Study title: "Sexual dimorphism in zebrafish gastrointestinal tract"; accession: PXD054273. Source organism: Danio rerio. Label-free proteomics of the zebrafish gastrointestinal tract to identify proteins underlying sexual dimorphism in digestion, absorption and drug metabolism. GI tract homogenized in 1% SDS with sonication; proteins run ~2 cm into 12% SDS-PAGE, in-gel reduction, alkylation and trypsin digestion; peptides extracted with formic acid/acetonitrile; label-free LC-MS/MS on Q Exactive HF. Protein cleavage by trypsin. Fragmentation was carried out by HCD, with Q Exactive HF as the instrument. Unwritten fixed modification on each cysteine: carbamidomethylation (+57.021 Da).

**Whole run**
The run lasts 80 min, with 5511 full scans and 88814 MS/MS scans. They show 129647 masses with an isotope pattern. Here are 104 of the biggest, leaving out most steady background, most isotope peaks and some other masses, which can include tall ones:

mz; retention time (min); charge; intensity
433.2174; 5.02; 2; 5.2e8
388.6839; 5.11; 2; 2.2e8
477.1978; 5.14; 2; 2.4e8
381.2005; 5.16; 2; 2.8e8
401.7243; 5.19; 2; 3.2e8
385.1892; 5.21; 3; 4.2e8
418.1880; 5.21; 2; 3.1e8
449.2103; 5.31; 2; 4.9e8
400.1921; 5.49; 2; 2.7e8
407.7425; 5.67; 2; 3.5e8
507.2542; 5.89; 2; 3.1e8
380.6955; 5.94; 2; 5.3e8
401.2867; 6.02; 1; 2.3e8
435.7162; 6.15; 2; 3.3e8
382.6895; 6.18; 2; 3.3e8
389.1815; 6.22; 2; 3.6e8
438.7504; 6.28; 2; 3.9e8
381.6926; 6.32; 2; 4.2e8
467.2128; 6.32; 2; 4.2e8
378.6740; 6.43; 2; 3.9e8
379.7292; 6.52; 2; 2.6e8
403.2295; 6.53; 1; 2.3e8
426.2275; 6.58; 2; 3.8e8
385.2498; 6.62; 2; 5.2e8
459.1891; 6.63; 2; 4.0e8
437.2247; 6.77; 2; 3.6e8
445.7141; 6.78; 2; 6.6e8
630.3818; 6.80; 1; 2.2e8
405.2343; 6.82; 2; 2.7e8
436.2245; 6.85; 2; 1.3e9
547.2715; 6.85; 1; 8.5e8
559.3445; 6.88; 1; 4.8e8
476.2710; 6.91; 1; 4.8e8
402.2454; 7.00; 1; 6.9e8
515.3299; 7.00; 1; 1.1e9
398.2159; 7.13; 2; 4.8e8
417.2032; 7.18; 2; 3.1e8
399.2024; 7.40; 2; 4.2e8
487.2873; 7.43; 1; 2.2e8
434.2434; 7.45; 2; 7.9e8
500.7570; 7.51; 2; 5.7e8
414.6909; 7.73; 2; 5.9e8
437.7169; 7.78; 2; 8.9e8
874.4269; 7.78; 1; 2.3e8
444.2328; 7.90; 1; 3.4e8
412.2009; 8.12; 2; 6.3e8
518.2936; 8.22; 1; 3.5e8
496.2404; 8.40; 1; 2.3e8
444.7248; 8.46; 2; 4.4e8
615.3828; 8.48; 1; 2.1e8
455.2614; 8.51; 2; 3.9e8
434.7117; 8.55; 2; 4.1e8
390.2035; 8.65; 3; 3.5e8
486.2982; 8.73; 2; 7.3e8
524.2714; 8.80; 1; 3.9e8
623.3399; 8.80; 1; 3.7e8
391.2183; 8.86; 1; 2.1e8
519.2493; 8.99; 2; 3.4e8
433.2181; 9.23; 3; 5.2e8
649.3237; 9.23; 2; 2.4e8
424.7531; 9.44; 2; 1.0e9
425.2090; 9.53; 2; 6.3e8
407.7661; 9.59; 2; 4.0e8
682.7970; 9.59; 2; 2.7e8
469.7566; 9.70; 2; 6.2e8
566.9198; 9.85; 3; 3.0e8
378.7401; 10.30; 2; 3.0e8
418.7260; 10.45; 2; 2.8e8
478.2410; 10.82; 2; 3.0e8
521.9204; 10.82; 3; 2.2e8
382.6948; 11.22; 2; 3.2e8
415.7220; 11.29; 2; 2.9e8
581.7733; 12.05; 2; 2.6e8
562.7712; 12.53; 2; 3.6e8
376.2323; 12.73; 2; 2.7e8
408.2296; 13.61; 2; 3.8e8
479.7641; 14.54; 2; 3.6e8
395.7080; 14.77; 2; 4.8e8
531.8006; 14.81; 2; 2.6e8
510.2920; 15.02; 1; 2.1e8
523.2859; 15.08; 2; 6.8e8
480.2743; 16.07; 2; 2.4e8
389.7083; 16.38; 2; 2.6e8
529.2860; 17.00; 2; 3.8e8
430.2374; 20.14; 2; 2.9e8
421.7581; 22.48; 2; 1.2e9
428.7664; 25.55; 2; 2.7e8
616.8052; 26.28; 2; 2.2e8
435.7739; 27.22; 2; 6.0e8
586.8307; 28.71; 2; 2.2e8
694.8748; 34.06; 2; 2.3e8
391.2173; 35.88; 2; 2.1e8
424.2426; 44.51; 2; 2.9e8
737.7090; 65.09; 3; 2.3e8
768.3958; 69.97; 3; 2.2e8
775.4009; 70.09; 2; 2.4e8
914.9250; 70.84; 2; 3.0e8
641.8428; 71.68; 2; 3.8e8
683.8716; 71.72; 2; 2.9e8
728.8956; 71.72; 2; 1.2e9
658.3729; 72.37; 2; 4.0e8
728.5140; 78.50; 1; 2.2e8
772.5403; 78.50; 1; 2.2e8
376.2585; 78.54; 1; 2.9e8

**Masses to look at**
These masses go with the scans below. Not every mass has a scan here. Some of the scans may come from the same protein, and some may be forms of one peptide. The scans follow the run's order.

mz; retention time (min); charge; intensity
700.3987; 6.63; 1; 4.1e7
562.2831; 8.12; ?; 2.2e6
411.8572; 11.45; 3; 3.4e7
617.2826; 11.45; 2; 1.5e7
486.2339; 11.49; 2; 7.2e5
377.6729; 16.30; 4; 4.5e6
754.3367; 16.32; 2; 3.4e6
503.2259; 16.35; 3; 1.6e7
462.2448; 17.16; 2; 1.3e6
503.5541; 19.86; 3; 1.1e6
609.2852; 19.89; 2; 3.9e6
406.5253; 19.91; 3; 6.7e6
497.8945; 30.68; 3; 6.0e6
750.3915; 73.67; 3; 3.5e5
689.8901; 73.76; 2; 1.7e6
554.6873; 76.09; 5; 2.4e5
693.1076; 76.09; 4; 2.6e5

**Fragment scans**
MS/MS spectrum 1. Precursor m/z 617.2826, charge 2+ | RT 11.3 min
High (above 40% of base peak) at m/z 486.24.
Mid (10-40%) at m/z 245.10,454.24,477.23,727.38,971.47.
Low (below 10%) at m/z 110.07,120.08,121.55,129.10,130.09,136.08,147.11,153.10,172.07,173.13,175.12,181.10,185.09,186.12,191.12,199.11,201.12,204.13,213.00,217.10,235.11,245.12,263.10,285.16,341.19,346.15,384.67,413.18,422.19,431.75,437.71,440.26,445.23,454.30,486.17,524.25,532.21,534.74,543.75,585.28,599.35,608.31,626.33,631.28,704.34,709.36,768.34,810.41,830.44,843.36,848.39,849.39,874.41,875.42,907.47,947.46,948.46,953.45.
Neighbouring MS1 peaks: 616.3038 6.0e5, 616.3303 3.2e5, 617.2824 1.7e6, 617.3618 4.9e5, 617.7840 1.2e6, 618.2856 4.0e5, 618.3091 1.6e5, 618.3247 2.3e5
Matched peaks: 147.11 [y1 +K]; 204.13 [y2 +G]; 341.19 [y3 +H]; 440.26 [y4 +V]; 285.16 [y5(2+) +E]; 626.33 [y6 +G]; 727.38 [y7 +T]; 874.41 [y8 +M[Oxidation]]; 437.71 [y8(2+)]; 971.47 [y9 +P]; 486.24 [y9(2+)]; 543.75 [y10(2+) +D]; 263.10 [b2 +FD]; 129.10 [y1-H2O]; 130.09 [y1-NH3]; 186.12 [y2-H2O]; 709.36 [y7-H2O]; 810.41 [y8-CH4SO]; 907.47 [y9-CH4SO]; 953.45 [y9-H2O]; 454.24 [y9-CH4SO(2+)]; 477.23 [y9-H2O(2+)]; 534.74 [y10-H2O(2+)]; 245.10 [b2-H2O]; 235.11 [a2]; 585.28 [prec-CH4SO(2+)]; 346.15 [PM[Oxidation]T internal]; 532.21 [PM[Oxidation]TGE internal]; 110.07 [imm. H]; 120.08 [imm. F]
Match: FDPM[Oxidation]TGEVHGK (confidence 99%)
Source protein: Hemopexin (hpx, Q6PHG2)

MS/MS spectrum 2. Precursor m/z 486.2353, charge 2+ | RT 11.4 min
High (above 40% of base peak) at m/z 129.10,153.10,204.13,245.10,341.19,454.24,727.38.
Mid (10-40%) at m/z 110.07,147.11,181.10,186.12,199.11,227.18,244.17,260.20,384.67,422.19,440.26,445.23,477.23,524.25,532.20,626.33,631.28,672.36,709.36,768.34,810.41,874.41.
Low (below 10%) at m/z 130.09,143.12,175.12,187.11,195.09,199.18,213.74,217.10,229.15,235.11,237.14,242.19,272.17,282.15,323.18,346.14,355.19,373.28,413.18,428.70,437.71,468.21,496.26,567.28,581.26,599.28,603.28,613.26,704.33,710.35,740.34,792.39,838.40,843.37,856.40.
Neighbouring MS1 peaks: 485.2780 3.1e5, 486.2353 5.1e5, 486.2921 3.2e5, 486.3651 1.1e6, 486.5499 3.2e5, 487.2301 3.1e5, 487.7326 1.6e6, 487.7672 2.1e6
Against scan 1, this peptide measures about 262.09 Da lighter. The two peak together, so the shorter may have broken off the longer in the ion source. Recurring here: scan 1's y1, y2, y3, y4, y6, y7, y8 and y8(2+).
Matched peaks: 147.11 [y1 +K]; 204.13 [y2 +G]; 341.19 [y3 +H]; 440.26 [y4 +V]; 626.33 [y6 +GE]; 727.38 [y7 +T]; 874.41 [y8 +M[Oxidation]]; 437.71 [y8(2+)]; 245.10 [b2 +PM[Oxidation]]; 346.14 [b3 +T]; 532.20 [b5 +GE]; 631.28 [b6 +V]; 768.34 [b7 +H]; 384.67 [b7(2+)]; 413.18 [b8(2+) +G]; 129.10 [y1-H2O]; 130.09 [y1-NH3]; 186.12 [y2-H2O]; 187.11 [y2-NH3]; 323.18 [y3-H2O]; 709.36 [y7-H2O]; 710.35 [y7-NH3]; 355.19 [y7-H2O(2+)]; 810.41 [y8-CH4SO]; 856.40 [y8-H2O]; 428.70 [y8-H2O(2+)]; 181.10 [b2-CH4SO]; 282.15 [b3-CH4SO]; 567.28 [b6-CH4SO]; 613.26 [b6-H2O]; 704.33 [b7-CH4SO]; 217.10 [a2]; 603.28 [a6]; 740.34 [a7]; 454.24 [prec-CH4SO(2+)]; 477.23 [prec-H2O(2+)]; 195.09 [HG internal]; 237.14 [VH internal]; 110.07 [imm. H]
Match: PM[Oxidation]TGEVHGK (confidence 99%)
Source protein: Hemopexin (hpx, Q6PHG2)

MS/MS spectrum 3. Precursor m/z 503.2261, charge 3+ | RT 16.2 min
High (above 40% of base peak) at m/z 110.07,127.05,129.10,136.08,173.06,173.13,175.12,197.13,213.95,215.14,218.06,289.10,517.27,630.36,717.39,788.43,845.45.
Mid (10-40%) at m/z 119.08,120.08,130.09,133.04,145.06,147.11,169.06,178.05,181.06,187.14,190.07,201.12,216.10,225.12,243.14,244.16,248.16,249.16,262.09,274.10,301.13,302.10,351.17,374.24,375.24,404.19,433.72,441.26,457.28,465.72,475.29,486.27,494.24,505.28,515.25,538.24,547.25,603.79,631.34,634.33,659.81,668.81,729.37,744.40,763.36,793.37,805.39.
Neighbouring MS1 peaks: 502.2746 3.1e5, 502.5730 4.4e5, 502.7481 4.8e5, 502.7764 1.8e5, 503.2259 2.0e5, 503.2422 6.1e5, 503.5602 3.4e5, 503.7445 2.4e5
Matched peaks: 147.11 [y1 +K]; 248.16 [y2 +T]; 793.37 [y6]; 465.72 [y7(2+) +H]; 547.25 [y8(2+) +Y]; 603.79 [y9(2+) +I]; 173.06 [b2 +GD]; 302.10 [b3 +E]; 129.10 [y1-H2O]; 130.09 [y1-NH3]; 729.37 [y6-CH4SO]; 433.72 [y7-CH4SO(2+)]; 515.25 [y8-CH4SO(2+)]; 538.24 [y8-H2O(2+)]; 659.81 [y10-NH3(2+)]; 145.06 [a2]; 274.10 [a3]; 110.07 [imm. H]; 120.08 [imm. F]; 136.08 [imm. Y]
Match: GDEIYHFNM[Oxidation]HTK (confidence 99%)
Source protein: Hemopexin (hpx, Q6PHG2)

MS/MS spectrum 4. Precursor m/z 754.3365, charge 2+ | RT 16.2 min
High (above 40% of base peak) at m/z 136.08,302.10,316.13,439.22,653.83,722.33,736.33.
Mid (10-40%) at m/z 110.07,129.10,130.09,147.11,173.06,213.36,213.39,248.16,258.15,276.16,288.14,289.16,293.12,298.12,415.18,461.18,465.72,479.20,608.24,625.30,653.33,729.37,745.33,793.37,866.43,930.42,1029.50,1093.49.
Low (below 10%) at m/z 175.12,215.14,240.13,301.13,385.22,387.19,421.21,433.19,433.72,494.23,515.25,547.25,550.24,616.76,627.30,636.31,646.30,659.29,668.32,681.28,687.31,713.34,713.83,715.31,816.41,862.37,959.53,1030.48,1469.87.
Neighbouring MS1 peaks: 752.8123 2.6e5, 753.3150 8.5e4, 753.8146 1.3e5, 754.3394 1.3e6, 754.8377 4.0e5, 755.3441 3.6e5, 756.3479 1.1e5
Same neutral mass as scan 3, at another charge and at about the same time. Recurring here: scan 3's b2, b3, y1, y2, y6, y7(2+) and y8(2+).
Matched peaks: 147.11 [y1 +K]; 248.16 [y2 +T]; 385.22 [y3 +H]; 646.30 [y5 +NM[Oxidation]]; 793.37 [y6 +F]; 930.42 [y7 +H]; 465.72 [y7(2+)]; 1093.49 [y8 +Y]; 547.25 [y8(2+)]; 668.32 [y10(2+) +EI]; 173.06 [b2 +GD]; 302.10 [b3 +E]; 415.18 [b4 +I]; 715.31 [b6 +YH]; 862.37 [b7 +F]; 681.28 [b11(2+)]; 129.10 [y1-H2O]; 130.09 [y1-NH3]; 729.37 [y6-CH4SO]; 866.43 [y7-CH4SO]; 433.72 [y7-CH4SO(2+)]; 1029.50 [y8-CH4SO]; 515.25 [y8-CH4SO(2+)]; 636.31 [y10-CH4SO(2+)]; 387.19 [a4]; 687.31 [a6]; 722.33 [prec-CH4SO(2+)]; 745.33 [prec-H2O(2+)]; 110.07 [imm. H]; 136.08 [imm. Y]
Match: GDEIYHFNM[Oxidation]HTK (confidence 99%)
Source protein: Hemopexin (hpx, Q6PHG2)

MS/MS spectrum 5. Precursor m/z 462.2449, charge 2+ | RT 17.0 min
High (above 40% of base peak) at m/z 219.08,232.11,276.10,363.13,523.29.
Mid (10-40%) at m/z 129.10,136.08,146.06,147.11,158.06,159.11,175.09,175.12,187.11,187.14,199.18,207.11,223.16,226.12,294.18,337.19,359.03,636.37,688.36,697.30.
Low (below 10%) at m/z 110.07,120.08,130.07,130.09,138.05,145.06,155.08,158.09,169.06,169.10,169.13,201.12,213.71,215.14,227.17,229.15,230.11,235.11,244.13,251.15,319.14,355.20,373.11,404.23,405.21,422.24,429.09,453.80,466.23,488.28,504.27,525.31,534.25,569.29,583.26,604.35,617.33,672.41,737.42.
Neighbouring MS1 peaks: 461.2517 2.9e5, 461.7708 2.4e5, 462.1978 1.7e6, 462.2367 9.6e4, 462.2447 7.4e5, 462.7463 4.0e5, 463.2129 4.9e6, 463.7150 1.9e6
Matched peaks: 147.11 [y1 +K]; 294.18 [y2 +F]; 422.24 [y3 +Q]; 523.29 [y4 +T]; 636.37 [y5 +I]; 737.42 [y6 +T]; 129.10 [y1-H2O]; 130.09 [y1-NH3]; 404.23 [y3-H2O]; 405.21 [y3-NH3]; 169.06 [b2-H2O]; 120.08 [imm. F]
Match: EGTITQFK (confidence 90%)
Source protein: Hemopexin (hpx, Q6PHG2)

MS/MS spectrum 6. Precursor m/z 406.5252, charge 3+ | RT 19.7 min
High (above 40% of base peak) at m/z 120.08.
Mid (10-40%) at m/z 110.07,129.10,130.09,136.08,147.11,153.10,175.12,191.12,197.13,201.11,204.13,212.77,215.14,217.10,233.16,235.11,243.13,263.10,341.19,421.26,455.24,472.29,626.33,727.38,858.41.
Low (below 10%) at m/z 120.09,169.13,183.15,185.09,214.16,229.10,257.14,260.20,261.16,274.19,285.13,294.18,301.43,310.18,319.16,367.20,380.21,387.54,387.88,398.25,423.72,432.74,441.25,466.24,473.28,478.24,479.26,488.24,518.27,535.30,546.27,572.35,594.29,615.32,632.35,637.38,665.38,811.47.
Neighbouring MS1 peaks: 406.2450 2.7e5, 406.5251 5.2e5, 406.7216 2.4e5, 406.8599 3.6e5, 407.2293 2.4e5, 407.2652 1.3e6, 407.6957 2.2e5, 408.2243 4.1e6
Against scan 1, the neutral mass is about 16.00 Da lighter. Shared peaks include that scan's b2, y1, y2, y3, y6 and y7. Moved by the same mass, divided by the ion's charge: scan 1's y8 to 858.41, y9(2+) to 478.24.
Matched peaks: 147.11 [y1 +K]; 204.13 [y2 +G]; 341.19 [y3 +H]; 626.33 [y6 +GEV]; 727.38 [y7 +T]; 858.41 [y8 +M]; 478.24 [y9(2+) +P]; 319.16 [y9(3+)]; 263.10 [b2 +FD]; 129.10 [y1-H2O]; 130.09 [y1-NH3]; 235.11 [a2]; 110.07 [imm. H]; 120.08 [imm. F]
Match: FDPMTGEVHGK (confidence 99%)
Source protein: Hemopexin (hpx, Q6PHG2)

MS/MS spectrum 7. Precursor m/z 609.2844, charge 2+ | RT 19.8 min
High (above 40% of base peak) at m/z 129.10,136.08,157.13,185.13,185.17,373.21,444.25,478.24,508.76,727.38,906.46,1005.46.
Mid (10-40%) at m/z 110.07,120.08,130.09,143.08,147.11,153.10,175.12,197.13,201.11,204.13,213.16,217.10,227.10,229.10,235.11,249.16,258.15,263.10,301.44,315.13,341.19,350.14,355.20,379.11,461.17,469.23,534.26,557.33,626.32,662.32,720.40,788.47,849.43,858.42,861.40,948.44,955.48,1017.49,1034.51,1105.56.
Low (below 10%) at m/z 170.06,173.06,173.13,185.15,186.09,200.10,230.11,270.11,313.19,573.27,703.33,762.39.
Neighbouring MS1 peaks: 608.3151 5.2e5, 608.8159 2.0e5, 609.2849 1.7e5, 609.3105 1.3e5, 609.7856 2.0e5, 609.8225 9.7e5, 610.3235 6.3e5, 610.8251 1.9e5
The same neutral mass as scan 6, in a different charge state and at about the same time. Shared peaks include scan 6's b2, y1, y2, y3, y6, y7, y8 and y9(2+).
Matched peaks: 147.11 [y1 +K]; 204.13 [y2 +G]; 341.19 [y3 +H]; 626.32 [y6 +GEV]; 727.38 [y7 +T]; 858.42 [y8 +M]; 955.48 [y9 +P]; 478.24 [y9(2+)]; 263.10 [b2 +FD]; 129.10 [y1-H2O]; 130.09 [y1-NH3]; 469.23 [y9-H2O(2+)]; 235.11 [a2]; 110.07 [imm. H]; 120.08 [imm. F]
Match: FDPMTGEVHGK (confidence 99%)
Source protein: Hemopexin (hpx, Q6PHG2)
Probably co-isolated: LAQGEYIAPEK, 2+, precursor 609.82. Ions: 185.13 [b2]; 313.19 [b3]; 373.21 [y3]; 444.25 [y4]; 557.33 [y5]; 662.32 [b6]; 720.40 [y6]; 906.46 [y8]; 1105.56 [y10]

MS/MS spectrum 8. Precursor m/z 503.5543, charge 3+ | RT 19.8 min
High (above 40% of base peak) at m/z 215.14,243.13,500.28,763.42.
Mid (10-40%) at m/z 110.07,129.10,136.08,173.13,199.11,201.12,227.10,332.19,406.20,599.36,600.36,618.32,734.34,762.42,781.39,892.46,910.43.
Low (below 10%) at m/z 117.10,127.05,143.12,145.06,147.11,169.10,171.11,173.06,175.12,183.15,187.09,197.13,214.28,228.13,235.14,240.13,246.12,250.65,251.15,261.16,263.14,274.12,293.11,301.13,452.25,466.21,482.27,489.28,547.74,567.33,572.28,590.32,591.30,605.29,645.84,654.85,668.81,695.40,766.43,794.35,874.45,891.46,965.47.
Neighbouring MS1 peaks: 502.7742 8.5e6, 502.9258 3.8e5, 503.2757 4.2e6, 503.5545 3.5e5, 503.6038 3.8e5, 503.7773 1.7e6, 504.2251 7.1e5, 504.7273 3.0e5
Compared with scan 4, the neutral mass is about 0.98 Da heavier. Recurring here: that scan's b2 and y1. Moved by the same mass, divided by the ion's charge: that scan's y6 to 794.35, y7(2+) to 466.21, y8(2+) to 547.74, y10(2+) to 668.81.
Matched peaks: 147.11 [y1 +K]; 794.35 [y6]; 466.21 [y7(2+) +H]; 547.74 [y8(2+) +Y]; 668.81 [y10(2+) +EI]; 173.06 [b2 +GD]; 129.10 [y1-H2O]; 145.06 [a2]; 110.07 [imm. H]; 136.08 [imm. Y]
Match: GDEIYHFN[Deamidated]M[Oxidation]HTK (confidence 55%) or none of these (confidence 45%)
Source protein: Hemopexin (hpx, Q6PHG2), if the peptide is right

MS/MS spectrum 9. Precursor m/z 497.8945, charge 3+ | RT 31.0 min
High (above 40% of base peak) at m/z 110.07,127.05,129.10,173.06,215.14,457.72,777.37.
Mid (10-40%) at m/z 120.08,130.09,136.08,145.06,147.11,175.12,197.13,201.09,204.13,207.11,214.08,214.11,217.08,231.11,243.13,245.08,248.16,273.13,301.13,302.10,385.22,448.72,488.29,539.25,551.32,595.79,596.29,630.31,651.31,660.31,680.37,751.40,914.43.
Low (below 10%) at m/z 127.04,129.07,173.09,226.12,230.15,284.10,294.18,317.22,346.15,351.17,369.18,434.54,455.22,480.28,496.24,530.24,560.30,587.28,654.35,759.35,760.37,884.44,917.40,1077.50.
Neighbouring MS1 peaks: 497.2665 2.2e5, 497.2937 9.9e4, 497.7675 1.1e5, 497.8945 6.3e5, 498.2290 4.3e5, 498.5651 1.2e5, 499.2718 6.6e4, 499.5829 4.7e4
Compared with scan 3, this peptide measures about 15.99 Da lighter. Shared peaks include that scan's b2, b3, y1 and y2. Shifted by that mass, divided by the ion's charge: that scan's y6 to 777.37, y7(2+) to 457.72, y8(2+) to 539.25, y9(2+) to 595.79.
Matched peaks: 147.11 [y1 +K]; 248.16 [y2 +T]; 385.22 [y3 +H]; 630.31 [y5 +NM]; 777.37 [y6 +F]; 914.43 [y7 +H]; 457.72 [y7(2+)]; 1077.50 [y8 +Y]; 539.25 [y8(2+)]; 595.79 [y9(2+) +I]; 660.31 [y10(2+) +E]; 173.06 [b2 +GD]; 302.10 [b3 +E]; 129.10 [y1-H2O]; 130.09 [y1-NH3]; 230.15 [y2-H2O]; 448.72 [y7-H2O(2+)]; 530.24 [y8-H2O(2+)]; 587.28 [y9-NH3(2+)]; 651.31 [y10-H2O(2+)]; 145.06 [a2]; 217.08 [DE-CO internal]; 245.08 [DE internal]; 273.13 [YH-CO internal]; 301.13 [YH internal]; 110.07 [imm. H]; 120.08 [imm. F]; 136.08 [imm. Y]
Match: GDEIYHFNMHTK (confidence 99%)
Source protein: Hemopexin (hpx, Q6PHG2)
Probably co-isolated: EIAEAYLGK, 2+, precursor 497.27. Ions: 204.13 [y2]; 243.13 [b2]; 317.22 [y3]; 480.28 [y4]; 551.32 [y5]; 680.37 [y6]; 751.40 [y7]

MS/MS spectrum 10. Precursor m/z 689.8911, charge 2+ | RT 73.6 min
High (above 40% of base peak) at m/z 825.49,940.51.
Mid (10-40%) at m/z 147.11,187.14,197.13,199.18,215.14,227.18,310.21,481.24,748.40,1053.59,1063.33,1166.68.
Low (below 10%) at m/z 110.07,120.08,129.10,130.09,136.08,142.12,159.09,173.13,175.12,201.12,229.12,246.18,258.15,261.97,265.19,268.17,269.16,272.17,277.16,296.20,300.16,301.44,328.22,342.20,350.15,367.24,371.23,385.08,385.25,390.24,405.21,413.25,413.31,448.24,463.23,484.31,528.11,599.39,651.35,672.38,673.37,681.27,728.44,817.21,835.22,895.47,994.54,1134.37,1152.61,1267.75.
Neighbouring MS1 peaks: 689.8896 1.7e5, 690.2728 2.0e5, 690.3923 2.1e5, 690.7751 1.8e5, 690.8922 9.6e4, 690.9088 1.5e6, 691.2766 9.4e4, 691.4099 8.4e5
Matched peaks: 269.16 [y2 +HL]; 481.24 [y4 +PD]; 651.35 [y6 +GI]; 748.40 [y7 +P]; 895.47 [y8 +F]; 448.24 [y8(2+)]; 994.54 [y9 +V]; 1152.61 [y11 +SA]; 227.18 [b2 +LI]; 484.31 [b5 +SAV]; 728.44 [b7 +FP]; 463.23 [y4-H2O]; 296.20 [b3-H2O]; 367.24 [b4-H2O]; 199.18 [a2]; 258.15 [SAV internal]; 268.17 [PGI internal]; 350.15 [PDH internal]; 371.23 [ISAV internal]; 110.07 [imm. H]; 120.08 [imm. F]
Match: LISAVFPGIPDHL (confidence 99%)
Source protein: Hemopexin (hpx, Q6PHG2)

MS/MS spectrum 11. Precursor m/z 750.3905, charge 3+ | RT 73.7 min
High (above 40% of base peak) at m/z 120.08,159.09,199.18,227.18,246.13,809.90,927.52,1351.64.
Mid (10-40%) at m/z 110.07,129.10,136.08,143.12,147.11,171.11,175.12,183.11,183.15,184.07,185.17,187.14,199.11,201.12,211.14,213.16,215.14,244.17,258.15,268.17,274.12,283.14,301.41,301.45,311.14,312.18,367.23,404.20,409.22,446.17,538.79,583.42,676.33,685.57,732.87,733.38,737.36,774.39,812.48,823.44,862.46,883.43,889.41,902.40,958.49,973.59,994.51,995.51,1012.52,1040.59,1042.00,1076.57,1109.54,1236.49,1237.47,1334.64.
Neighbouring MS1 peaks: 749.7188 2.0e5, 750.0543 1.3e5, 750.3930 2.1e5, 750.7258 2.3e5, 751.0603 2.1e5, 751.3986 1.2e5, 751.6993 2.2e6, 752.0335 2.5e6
Compared with scan 10, this peptide measures about 870.38 Da heavier. Shared peaks include scan 10's b2. Shifted by that mass, divided by the ion's charge: that scan's y4 to 1351.64 (y12 here), y8(2+) to 883.43 (y16(2+) here).
Matched peaks: 147.11 [y1 +K]; 244.17 [y2 +P]; 404.20 [y3 +C]; 774.39 [y7]; 889.41 [y8 +D]; 1351.64 [y12]; 676.33 [y12(2+)]; 732.87 [y13(2+) +I]; 809.90 [y15(2+) +PG]; 883.43 [y16(2+) +F]; 227.18 [b2 +LI]; 129.10 [y1-H2O]; 367.23 [b4-H2O]; 994.51 [b19-H2O(2+)]; 199.18 [a2]; 258.15 [SAV internal]; 268.17 [PGI internal]; 110.07 [imm. H]; 120.08 [imm. F]
Match: LISAVFPGIPDHLDAAVECPK (confidence 99%)
Source protein: Hemopexin (hpx, Q6PHG2)

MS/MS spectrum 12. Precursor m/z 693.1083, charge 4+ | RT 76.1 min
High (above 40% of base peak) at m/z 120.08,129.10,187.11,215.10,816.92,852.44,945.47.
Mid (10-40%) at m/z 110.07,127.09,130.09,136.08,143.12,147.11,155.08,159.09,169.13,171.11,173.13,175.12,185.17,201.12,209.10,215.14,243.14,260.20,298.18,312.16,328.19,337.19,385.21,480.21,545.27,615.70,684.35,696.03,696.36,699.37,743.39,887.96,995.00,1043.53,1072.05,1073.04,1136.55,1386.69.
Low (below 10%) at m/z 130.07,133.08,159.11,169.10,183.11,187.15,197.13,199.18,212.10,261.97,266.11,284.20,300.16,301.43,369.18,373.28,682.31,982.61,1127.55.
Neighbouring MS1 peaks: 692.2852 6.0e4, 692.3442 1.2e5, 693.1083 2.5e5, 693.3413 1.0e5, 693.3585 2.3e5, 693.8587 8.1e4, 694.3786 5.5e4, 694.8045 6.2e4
Matched peaks: 147.11 [y1 +K]; 260.20 [y2 +I]; 373.28 [y3 +I]; 187.15 [y3(2+)]; 982.61 [y8]; 1386.69 [y11 +CED]; 743.39 [y12(2+) +V]; 816.92 [y13(2+) +F]; 852.44 [y14(2+) +A]; 887.96 [y15(2+) +A]; 945.47 [y16(2+) +D]; 995.00 [y17(2+) +V]; 1043.53 [y18(2+) +P]; 696.03 [y18(3+)]; 1072.05 [y19(2+) +G]; 1136.55 [y20(2+) +E]; 215.10 [b2 +DV]; 328.19 [b3 +L]; 385.21 [b4 +G]; 684.35 [b7 +IEG]; 129.10 [y1-H2O]; 130.09 [y1-NH3]; 1127.55 [y20-H2O(2+)]; 187.11 [a2]; 127.09 [GP-CO internal]; 143.12 [LG-CO internal]; 155.08 [GP internal]; 169.13 [PV-CO internal]; 171.11 [LG internal]; 197.13 [PV internal]; 215.14 [IE-CO internal]; 243.14 [IE internal]; 284.20 [LGI internal]; 300.16 [GIE internal]; 312.16 [PVD internal]; 369.18 [GPVD internal]; 110.07 [imm. H]; 120.08 [imm. F]
Match: DVLGIEGPVDAAFVCEDHHVVHIIK (confidence 99%)
Source protein: Hemopexin (hpx, Q6PHG2)

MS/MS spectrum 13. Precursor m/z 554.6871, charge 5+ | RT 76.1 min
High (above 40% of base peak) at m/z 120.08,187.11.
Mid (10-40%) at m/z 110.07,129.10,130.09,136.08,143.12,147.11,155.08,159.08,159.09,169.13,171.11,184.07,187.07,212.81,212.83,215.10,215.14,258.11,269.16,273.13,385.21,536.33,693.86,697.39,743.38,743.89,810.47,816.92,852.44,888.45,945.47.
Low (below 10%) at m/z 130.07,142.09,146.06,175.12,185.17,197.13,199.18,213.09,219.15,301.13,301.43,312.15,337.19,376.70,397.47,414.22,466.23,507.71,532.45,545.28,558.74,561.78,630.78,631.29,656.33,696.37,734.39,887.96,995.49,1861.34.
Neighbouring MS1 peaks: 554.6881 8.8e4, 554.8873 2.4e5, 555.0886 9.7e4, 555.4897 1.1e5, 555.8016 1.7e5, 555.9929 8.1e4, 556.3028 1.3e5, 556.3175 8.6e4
Same neutral mass as scan 12, at another charge and at about the same time. Shared peaks include that scan's b2, b4, y1, y12(2+), y13(2+), y14(2+), y15(2+) and y16(2+).
Matched peaks: 147.11 [y1 +K]; 693.86 [y11(2+)]; 743.38 [y12(2+) +V]; 816.92 [y13(2+) +F]; 852.44 [y14(2+) +A]; 887.96 [y15(2+) +A]; 945.47 [y16(2+) +D]; 215.10 [b2 +DV]; 385.21 [b4 +LG]; 129.10 [y1-H2O]; 130.09 [y1-NH3]; 734.39 [y12-H2O(2+)]; 187.11 [a2]; 143.12 [LG-CO internal]; 155.08 [GP internal]; 159.08 [EG-CO internal]; 169.13 [PV-CO internal]; 171.11 [LG internal]; 187.07 [EG internal]; 197.13 [PV internal]; 258.11 [DAA internal]; 312.15 [PVD internal]; 110.07 [imm. H]; 120.08 [imm. F]; 743.89 [y12(2+) M+1]; 888.45 [y15(2+) M+1]
Match: DVLGIEGPVDAAFVCEDHHVVHIIK (confidence 90%)
Source protein: Hemopexin (hpx, Q6PHG2)

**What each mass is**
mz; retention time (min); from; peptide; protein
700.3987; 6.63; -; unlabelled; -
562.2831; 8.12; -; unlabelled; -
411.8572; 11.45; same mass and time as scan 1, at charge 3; FDPM[Oxidation]TGEVHGK; hpx
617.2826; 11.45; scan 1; FDPM[Oxidation]TGEVHGK; hpx
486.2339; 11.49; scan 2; PM[Oxidation]TGEVHGK; hpx
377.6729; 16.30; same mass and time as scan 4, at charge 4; GDEIYHFNM[Oxidation]HTK; hpx
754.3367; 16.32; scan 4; GDEIYHFNM[Oxidation]HTK; hpx
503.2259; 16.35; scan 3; GDEIYHFNM[Oxidation]HTK; hpx
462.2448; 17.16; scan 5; EGTITQFK; hpx
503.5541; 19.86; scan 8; GDEIYHFN[Deamidated]M[Oxidation]HTK (uncertain); hpx, if the peptide is right
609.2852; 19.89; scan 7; FDPMTGEVHGK; hpx
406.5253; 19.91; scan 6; FDPMTGEVHGK; hpx
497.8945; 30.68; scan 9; GDEIYHFNMHTK; hpx
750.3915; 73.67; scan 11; LISAVFPGIPDHLDAAVECPK; hpx
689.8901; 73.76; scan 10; LISAVFPGIPDHL; hpx
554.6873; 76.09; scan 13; DVLGIEGPVDAAFVCEDHHVVHIIK; hpx
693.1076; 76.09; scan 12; DVLGIEGPVDAAFVCEDHHVVHIIK; hpx

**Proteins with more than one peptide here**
- Scans 1, 2, 3, 4, 5, 6, 7, 9, 10, 11, 12 and 13: 7 peptides of Hemopexin (hpx, Q6PHG2). These scans cover residues 143-163, 176-187, 221-231, 347-371 and 390-397 of its 447 residues. Scan 8 may belong here too.